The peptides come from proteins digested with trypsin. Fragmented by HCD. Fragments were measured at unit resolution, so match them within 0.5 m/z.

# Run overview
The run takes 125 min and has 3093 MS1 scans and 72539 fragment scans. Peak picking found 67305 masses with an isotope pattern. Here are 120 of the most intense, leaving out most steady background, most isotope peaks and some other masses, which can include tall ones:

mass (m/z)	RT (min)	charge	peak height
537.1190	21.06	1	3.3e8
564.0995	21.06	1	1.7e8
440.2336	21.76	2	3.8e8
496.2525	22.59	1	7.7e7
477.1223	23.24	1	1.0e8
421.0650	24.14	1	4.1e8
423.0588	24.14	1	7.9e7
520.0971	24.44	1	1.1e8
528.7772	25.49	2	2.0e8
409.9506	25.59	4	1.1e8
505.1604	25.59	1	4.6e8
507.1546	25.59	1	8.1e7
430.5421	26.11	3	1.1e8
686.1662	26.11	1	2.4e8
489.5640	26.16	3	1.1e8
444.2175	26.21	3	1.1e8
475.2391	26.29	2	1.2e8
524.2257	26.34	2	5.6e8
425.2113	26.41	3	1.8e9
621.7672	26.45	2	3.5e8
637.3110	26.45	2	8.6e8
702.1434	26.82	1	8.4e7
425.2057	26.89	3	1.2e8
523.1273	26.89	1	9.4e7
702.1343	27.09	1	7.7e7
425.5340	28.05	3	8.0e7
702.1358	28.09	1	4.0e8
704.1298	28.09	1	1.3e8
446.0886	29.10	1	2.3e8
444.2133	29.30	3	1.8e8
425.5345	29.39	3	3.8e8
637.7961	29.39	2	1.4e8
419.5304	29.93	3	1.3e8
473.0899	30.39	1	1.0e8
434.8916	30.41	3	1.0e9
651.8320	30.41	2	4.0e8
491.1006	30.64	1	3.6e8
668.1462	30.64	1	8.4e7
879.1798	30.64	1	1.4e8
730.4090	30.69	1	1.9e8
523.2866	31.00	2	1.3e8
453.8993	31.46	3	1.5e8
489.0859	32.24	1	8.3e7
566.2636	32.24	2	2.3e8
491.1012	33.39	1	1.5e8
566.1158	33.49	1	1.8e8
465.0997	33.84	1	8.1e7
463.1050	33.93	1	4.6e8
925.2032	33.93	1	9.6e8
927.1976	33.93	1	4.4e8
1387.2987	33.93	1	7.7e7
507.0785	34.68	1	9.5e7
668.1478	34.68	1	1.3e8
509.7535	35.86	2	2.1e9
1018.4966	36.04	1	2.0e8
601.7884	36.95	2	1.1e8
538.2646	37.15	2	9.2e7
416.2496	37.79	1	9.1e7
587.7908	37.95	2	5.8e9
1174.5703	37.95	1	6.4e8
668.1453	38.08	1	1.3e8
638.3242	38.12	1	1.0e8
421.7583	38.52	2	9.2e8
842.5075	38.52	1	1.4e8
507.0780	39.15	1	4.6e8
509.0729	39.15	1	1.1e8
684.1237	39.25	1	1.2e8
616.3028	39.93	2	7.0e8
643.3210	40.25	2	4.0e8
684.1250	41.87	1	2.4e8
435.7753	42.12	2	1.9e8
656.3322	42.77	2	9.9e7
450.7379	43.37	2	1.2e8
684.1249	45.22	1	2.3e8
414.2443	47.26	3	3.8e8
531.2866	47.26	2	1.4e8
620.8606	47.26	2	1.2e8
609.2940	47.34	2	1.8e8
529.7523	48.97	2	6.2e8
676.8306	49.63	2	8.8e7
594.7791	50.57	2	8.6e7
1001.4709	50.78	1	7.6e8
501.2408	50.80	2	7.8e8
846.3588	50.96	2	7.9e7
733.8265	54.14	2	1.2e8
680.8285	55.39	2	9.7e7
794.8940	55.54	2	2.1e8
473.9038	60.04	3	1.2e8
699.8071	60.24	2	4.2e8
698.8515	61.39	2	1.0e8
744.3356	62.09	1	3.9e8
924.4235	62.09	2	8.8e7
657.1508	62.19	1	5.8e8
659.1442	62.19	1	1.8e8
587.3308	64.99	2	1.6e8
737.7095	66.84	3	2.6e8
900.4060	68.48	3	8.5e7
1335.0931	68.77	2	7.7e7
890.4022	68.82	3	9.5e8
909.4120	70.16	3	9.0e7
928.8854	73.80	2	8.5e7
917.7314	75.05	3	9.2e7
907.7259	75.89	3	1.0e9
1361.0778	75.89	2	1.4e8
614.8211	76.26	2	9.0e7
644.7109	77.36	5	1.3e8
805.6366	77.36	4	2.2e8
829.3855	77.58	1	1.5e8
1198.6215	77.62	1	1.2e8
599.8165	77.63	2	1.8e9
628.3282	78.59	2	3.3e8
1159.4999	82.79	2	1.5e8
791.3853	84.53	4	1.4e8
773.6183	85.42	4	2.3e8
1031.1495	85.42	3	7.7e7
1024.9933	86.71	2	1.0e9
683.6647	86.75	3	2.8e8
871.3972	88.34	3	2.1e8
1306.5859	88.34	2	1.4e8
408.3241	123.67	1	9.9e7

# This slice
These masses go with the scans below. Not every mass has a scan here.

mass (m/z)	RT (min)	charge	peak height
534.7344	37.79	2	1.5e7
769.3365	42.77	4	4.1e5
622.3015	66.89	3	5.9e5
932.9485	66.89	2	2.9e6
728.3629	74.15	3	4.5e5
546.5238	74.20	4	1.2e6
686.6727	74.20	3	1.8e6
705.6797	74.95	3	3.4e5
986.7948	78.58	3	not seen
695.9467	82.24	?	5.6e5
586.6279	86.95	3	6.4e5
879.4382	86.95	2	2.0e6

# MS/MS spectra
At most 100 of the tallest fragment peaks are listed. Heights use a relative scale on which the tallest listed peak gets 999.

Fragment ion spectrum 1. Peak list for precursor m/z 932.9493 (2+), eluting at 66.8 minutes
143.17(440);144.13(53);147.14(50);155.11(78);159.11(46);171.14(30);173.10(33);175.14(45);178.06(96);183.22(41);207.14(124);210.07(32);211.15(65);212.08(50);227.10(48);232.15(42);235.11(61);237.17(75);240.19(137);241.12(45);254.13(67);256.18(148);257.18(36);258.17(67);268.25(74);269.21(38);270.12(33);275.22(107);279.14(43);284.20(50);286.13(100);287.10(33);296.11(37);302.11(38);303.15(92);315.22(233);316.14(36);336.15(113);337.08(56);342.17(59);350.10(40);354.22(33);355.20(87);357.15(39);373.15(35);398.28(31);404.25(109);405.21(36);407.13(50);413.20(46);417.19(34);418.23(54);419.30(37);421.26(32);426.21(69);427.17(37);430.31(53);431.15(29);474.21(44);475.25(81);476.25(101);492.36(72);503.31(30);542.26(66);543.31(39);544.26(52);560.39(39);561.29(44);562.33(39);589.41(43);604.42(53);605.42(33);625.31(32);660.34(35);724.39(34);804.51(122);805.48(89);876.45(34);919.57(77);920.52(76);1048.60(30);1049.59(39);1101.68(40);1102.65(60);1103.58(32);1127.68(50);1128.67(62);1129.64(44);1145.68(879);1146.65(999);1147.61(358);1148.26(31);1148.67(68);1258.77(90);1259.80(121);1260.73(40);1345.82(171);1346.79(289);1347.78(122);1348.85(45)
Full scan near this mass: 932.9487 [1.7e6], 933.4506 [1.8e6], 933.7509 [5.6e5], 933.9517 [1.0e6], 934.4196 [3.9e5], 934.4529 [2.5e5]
Candidates, best first:
1. AYDGLSLPEDAETVTAGR (prob. 0.99)
Assignments:
1145.68,y11
1345.82,y13
207.14,a2
804.51,y8
404.25,y4
286.13,y3-17
303.15,y3
1258.77,y12
919.57,y9
492.36,a5
1128.67,y11-17
235.11,b2
604.42,y6
407.13,b4
1127.68,y11-18
175.14,y1
1129.64,y11-17 isotope
589.41,b6-18
232.15,y2
350.10,b3
405.21,y4 isotope
503.31,y5
1048.60,y10

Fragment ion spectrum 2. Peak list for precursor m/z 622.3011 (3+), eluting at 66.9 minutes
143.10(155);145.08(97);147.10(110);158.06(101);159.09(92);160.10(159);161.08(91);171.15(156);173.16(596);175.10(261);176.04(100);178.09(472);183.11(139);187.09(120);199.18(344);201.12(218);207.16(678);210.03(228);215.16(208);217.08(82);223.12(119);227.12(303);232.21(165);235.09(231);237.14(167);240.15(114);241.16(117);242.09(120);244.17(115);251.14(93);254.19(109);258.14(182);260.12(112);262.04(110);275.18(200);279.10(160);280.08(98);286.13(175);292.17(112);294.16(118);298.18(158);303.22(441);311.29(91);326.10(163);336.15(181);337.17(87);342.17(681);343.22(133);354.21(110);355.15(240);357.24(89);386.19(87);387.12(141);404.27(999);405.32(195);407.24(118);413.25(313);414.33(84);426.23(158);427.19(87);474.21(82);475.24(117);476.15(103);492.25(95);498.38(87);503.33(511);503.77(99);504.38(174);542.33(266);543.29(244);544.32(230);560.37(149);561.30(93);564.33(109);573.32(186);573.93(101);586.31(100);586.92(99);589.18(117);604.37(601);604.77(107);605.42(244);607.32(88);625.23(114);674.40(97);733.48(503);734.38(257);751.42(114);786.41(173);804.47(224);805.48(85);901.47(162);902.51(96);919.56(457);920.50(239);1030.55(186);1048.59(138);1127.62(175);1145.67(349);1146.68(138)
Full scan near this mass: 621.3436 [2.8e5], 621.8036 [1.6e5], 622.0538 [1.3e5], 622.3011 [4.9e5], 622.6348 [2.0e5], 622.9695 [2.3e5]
The same neutral mass as scan 1, at another charge and at about the same time. The peaks in common include that scan's y3, y4, y5, y6, y8, y9, y10 and y11.
Candidates, best first:
1. AYDGLSLPEDAETVTAGR (prob. 0.99)
Assignments:
404.27,y4
207.16,a2
604.37,y6
503.33,y5
733.48,y7
919.56,y9
303.22,y3
1145.67,y11
175.10,y1
734.38,y7 isotope
920.50,y9 isotope
235.09,b2
804.47,y8
215.16,y2-17
405.32,y4 isotope
573.32,y11^2
786.41,y8-18
232.21,y2
1048.59,y10
1146.68,y11 isotope
407.24,b4
607.32,b6
805.48,y8 isotope

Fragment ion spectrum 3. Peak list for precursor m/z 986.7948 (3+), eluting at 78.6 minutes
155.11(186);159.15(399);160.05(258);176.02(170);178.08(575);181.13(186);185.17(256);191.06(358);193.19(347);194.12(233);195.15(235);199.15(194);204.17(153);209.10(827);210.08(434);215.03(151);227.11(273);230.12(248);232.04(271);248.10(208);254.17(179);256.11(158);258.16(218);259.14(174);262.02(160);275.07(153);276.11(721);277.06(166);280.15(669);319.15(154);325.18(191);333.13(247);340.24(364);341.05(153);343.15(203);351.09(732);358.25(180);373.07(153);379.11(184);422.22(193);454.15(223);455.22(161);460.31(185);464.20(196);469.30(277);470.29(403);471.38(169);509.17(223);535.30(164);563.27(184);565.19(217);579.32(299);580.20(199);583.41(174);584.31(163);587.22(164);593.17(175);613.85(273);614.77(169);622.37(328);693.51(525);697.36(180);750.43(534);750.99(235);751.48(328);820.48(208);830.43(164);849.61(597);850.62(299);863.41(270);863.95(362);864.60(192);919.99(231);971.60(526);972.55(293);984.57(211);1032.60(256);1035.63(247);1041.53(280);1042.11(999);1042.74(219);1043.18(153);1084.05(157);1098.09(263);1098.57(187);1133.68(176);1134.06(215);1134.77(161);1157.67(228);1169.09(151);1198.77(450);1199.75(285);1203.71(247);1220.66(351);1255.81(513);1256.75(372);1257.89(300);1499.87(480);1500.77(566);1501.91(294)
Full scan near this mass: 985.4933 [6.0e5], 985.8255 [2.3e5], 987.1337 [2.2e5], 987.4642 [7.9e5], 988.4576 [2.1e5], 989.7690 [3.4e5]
Candidates, best first:
1. AHAPAC(+57.02)HLLGEVQDPELEGGLAAISAC(+57.02)DG (prob. 0.99)
Assignments:
209.10,b2
351.09,y3
280.15,b3
750.43,b14^2
971.60,b9
693.51,y7
1499.87,b14
191.06,y2
622.37,y6
579.32,b11^2
972.55,b9 isotope
1041.53,b20^2
863.41,b16^2
1098.09,b21^2
333.13,y3-18
919.99,b17^2
1157.67,b11
509.17,y5
984.57,b18^2
422.22,y4
181.13,a2
1133.68,b22^2
1169.09,b23^2

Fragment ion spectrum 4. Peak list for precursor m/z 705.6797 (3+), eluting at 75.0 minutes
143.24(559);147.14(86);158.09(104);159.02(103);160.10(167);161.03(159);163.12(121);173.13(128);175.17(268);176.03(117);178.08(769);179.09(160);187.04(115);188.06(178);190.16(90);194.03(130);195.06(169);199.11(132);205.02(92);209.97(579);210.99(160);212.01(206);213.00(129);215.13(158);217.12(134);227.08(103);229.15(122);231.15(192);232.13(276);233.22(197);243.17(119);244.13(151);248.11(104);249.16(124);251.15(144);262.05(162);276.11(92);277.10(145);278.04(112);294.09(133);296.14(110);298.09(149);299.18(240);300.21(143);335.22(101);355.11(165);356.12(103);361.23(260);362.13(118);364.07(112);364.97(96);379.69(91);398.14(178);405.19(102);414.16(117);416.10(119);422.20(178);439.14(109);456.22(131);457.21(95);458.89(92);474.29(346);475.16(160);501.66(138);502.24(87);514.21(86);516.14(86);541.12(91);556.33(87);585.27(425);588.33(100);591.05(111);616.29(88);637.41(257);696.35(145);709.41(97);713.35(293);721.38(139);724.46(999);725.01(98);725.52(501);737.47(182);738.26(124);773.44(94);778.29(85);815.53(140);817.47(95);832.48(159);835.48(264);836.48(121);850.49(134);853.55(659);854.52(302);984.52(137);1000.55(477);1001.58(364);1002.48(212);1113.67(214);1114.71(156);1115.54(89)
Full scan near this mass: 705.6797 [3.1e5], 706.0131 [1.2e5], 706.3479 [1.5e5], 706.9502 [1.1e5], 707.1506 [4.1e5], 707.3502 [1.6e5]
Candidates, best first:
1. (+57.02)-LQDKTETELFESYIEGR (prob. 0.70)
2. another sequence or form (prob. 0.30)
Assignments:
724.46,y6
853.55,y7
143.24,a1
1000.55,y8
1001.58,y8 isotope
474.29,y4
854.52,y7 isotope
232.13,y2
175.17,y1
835.48,y7-18
361.23,y3
637.41,y5
299.18,b2
1113.67,y9
215.13,y2-17
1114.71,y9 isotope
696.35,b11^2
984.52,b8-18
836.48,y7-18 isotope
414.16,b3
158.09,y1-17

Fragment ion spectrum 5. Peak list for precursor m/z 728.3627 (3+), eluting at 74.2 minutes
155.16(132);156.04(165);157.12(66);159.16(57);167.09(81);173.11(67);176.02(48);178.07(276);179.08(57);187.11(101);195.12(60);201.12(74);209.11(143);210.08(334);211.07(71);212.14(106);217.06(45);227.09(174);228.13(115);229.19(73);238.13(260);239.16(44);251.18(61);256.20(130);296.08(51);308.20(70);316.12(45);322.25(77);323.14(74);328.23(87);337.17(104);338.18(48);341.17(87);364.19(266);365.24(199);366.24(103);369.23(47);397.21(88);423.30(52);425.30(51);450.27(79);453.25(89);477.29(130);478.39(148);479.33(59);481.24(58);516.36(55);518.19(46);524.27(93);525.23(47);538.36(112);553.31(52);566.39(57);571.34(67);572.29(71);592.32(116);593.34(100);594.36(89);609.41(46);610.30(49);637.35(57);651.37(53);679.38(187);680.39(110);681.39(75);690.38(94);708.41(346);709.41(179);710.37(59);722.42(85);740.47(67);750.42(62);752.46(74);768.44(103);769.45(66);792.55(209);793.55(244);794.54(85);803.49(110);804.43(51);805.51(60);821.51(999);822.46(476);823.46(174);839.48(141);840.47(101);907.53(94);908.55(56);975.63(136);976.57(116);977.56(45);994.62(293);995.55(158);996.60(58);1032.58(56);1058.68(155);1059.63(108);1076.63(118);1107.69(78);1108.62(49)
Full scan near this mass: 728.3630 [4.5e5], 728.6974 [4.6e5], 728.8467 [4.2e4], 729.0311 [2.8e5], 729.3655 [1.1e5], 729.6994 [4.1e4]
Candidates, best first:
1. AVGHLDDLPGTLSDLSDLHAH (prob. 0.99)
Assignments:
821.51,b8
822.46,b8 isotope
708.41,b7
210.08,b3-18 or y2-17
994.62,y9
364.19,y3
792.55,y7
679.38,y6
709.41,b7 isotope
227.09,y2
156.04,y1
995.55,y9 isotope
478.39,b5
975.63,b10
477.29,y4
1076.63,b11
592.32,y5
803.49,b8-18
907.53,y8
690.38,b7-18
722.42,precursor-18^3
1107.69,y10
908.55,y8 isotope
804.43,b8-18 isotope
1108.62,y10 isotope

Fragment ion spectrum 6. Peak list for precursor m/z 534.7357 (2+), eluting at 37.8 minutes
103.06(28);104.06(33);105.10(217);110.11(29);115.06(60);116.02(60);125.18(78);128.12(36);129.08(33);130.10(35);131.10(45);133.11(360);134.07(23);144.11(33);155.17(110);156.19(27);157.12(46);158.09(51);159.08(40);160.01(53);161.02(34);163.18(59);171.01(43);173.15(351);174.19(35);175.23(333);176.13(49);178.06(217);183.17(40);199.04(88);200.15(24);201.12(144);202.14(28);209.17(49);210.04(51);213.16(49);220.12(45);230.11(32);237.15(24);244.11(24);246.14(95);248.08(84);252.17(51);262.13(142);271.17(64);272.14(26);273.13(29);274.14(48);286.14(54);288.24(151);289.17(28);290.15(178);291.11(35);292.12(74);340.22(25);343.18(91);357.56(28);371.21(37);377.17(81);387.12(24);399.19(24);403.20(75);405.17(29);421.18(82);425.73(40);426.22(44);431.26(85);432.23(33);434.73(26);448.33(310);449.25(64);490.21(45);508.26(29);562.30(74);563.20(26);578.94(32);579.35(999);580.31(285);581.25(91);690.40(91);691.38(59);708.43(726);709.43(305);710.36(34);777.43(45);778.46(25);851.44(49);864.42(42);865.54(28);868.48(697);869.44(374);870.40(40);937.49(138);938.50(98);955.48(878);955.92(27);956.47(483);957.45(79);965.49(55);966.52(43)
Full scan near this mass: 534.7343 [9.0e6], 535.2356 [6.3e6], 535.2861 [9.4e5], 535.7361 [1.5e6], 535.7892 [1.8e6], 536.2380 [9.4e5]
Candidates, best first:
1. LSC(+57.02)EMC(+57.02)IR (prob. 0.99)
Assignments:
579.35,y4
955.48,y7
708.43,y5
868.48,y6
869.44,y6 isotope
173.15,a2
175.23,y1
448.33,y3
709.43,y5 isotope
580.31,y4 isotope
290.15,y4^2
288.24,y2
201.12,b2
937.49,y7-18
938.50,y7-18 isotope
343.18,b3-18
690.40,y5-18
431.26,y3-17
562.30,y4-17
449.25,y3 isotope
851.44,y6-17
490.21,b4
183.17,b2-18
104.06,immonium M
432.23,y3-17 isotope
563.20,y4-17 isotope

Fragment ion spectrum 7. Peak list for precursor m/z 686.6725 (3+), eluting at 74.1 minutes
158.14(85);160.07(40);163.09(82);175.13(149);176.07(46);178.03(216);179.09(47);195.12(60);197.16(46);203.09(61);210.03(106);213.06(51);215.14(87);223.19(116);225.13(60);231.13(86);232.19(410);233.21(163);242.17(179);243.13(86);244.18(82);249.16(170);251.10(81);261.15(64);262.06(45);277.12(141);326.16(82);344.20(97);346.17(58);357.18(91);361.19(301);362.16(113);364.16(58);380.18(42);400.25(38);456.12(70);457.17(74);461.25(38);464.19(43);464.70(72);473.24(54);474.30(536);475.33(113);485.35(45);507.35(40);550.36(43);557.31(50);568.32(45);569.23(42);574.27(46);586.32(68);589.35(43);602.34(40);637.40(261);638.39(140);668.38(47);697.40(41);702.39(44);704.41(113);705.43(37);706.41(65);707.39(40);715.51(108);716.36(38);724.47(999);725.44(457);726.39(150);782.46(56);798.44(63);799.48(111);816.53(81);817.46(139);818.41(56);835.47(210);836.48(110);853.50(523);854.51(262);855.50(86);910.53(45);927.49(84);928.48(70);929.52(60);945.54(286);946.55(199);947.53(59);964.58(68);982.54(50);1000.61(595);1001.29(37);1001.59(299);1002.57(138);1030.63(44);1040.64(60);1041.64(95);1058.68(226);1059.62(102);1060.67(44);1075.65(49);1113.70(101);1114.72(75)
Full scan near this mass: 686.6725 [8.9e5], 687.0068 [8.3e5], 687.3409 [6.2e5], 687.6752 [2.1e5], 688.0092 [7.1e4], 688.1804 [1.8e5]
Candidates, best first:
1. LQDKTETELFESYIEGR (prob. 0.99)
Assignments:
724.47,y6
1000.61,y8
474.30,y4
853.50,y7
725.44,y6 isotope
232.19,y2
361.19,y3
945.54,b8
854.51,y7 isotope
637.40,y5
1058.68,b9
835.47,y7-18
946.55,b8 isotope
242.17,b2
175.13,y1
638.39,y5 isotope
475.33,y4 isotope
799.48,b7-17
715.51,b6
1059.62,b9 isotope
1113.70,y9
344.20,y3-17
357.18,b3
215.14,y2-17
158.14,y1-17
927.49,b8-18
816.53,b7
1114.72,y9 isotope
586.32,b5
706.41,y6-18
798.44,b7-18
982.54,y8-18
557.31,y9^2
485.35,b4
697.40,b6-18
716.36,b6 isotope

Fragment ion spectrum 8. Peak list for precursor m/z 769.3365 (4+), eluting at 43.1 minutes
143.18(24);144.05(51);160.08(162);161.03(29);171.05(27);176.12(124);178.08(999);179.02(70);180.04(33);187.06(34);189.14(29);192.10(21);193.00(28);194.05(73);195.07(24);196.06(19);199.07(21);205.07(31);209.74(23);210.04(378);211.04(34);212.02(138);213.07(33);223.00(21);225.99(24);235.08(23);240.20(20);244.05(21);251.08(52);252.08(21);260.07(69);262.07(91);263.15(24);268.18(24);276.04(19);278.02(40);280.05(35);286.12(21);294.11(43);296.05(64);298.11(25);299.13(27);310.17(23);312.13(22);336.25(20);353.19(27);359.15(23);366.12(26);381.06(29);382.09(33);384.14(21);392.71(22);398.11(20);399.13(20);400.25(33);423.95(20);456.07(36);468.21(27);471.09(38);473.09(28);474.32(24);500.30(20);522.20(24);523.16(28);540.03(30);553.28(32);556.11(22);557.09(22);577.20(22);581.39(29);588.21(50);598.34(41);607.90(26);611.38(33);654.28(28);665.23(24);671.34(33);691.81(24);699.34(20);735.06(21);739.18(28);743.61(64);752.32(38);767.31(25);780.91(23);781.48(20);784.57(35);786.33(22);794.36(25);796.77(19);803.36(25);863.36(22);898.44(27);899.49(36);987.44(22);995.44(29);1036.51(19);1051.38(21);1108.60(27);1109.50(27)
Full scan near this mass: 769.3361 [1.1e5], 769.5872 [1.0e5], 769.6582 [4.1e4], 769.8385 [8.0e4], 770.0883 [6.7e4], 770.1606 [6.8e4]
Candidates, best first:
1. (+57.02)-ATEGDKGVYEC(+57.02)SC(+57.02)GTDKTNC(+57.02)NIGVEPR (prob. 0.35)
2. another sequence or form (prob. 0.65)
Assignments:
212.02,b2-18
784.57,y7
359.15,b3
500.30,y4

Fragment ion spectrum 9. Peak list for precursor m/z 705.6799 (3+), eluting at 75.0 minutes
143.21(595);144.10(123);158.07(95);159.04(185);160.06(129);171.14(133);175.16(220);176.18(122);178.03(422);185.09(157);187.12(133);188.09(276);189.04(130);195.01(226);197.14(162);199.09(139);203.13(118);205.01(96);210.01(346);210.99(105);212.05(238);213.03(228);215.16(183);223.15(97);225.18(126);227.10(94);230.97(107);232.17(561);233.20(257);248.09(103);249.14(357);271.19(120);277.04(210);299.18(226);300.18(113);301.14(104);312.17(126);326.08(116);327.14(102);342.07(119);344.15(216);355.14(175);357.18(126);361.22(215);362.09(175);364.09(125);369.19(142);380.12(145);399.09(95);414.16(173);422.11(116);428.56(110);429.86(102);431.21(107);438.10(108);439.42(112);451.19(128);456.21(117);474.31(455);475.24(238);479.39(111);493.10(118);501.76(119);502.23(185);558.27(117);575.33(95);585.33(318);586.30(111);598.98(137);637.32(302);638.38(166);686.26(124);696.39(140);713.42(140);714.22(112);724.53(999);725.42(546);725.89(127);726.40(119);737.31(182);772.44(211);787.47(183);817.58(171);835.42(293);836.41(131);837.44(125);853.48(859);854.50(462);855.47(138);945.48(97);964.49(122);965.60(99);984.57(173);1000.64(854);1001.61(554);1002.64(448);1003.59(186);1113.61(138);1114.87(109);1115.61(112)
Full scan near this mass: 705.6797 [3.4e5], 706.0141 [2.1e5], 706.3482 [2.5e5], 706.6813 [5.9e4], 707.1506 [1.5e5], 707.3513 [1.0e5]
Compared with scan 7, this peptide measures about 57.02 Da heavier. Recurring here: that scan's y2, y3, y4, y5, y6, y7, y8 and y9. Shifted by that mass: scan 7's b2 to 299.18, b3 to 414.16, b6 to 772.44, b9 to 1115.61.
Candidates, best first:
1. (+57.02)-LQDKTETELFESYIEGR (prob. 0.60)
2. LQDKTE(+57.02)TELFESYIEGR (prob. 0.05)
3. another sequence or form (prob. 0.35)
Assignments (first sequence):
724.53,y6
853.48,y7
1000.64,y8
143.21,a1
232.17,y2
1001.61,y8 isotope
725.42,y6 isotope
854.50,y7 isotope
474.31,y4
637.32,y5
835.42,y7-18
299.18,b2
175.16,y1
344.15,y3-17
361.22,y3
772.44,b6
215.16,y2-17
787.47,y13^2
414.16,b3
638.38,y5 isotope
696.39,b11^2
1113.61,y9
171.14,b1
271.19,a2
501.76,b8^2
558.27,b9^2
1115.61,b9

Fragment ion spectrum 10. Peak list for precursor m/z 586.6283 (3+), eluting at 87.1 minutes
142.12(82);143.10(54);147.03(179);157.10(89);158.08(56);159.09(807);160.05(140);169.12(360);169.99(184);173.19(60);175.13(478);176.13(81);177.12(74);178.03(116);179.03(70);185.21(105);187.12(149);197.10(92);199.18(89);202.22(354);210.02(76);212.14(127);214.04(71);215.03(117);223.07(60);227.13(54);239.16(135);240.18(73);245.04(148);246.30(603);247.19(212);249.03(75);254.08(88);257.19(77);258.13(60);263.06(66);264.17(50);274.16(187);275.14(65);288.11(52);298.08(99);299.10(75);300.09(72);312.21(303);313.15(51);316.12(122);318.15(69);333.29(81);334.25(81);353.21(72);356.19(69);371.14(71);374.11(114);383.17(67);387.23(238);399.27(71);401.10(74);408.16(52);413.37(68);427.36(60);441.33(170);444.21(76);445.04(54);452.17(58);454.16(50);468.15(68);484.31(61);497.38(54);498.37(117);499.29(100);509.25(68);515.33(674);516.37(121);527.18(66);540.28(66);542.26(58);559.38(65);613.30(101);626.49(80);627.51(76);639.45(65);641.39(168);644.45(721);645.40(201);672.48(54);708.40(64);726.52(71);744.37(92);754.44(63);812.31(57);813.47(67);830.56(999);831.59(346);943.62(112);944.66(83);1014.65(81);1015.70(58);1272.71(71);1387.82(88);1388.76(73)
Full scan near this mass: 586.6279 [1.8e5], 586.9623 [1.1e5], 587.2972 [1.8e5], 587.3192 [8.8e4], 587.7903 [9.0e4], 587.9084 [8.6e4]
Candidates, best first:
1. SSPVDEEALWEQLVR (prob. 0.99)
Assignments:
830.56,y6
159.09,immonium W
644.45,y5
515.33,y4
175.13,y1 or b2
831.59,y6 isotope
387.23,y3
645.40,y5 isotope
274.16,y2
147.03,a2
516.37,y4 isotope
498.37,y4-17
943.62,y7
613.30,b11-18^2
744.37,b7 or y12^2
157.10,b2-18 or y1-18
254.08,b3-18
1387.82,y11
944.66,y7 isotope
1014.65,y8
257.19,y2-17
1388.76,y11 isotope
353.21,b4-18
371.14,b4
1272.71,y10
813.47,y6-17
1015.70,y8 isotope
497.38,y4-18
408.16,b8^2

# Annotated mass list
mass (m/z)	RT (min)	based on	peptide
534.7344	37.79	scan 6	LSC(+57.02)EMC(+57.02)IR
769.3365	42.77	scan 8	(+57.02)-ATEGDKGVYEC(+57.02)SC(+57.02)GTDKTNC(+57.02)NIGVEPR (only a guess)
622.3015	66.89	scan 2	AYDGLSLPEDAETVTAGR
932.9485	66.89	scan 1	AYDGLSLPEDAETVTAGR
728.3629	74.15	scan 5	AVGHLDDLPGTLSDLSDLHAH
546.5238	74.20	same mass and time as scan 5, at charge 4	AVGHLDDLPGTLSDLSDLHAH
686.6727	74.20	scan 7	LQDKTETELFESYIEGR
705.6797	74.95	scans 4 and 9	(+57.02)-LQDKTETELFESYIEGR (uncertain)
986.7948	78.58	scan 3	AHAPAC(+57.02)HLLGEVQDPELEGGLAAISAC(+57.02)DG
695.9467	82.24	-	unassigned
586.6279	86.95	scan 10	SSPVDEEALWEQLVR
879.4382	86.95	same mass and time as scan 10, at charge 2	SSPVDEEALWEQLVR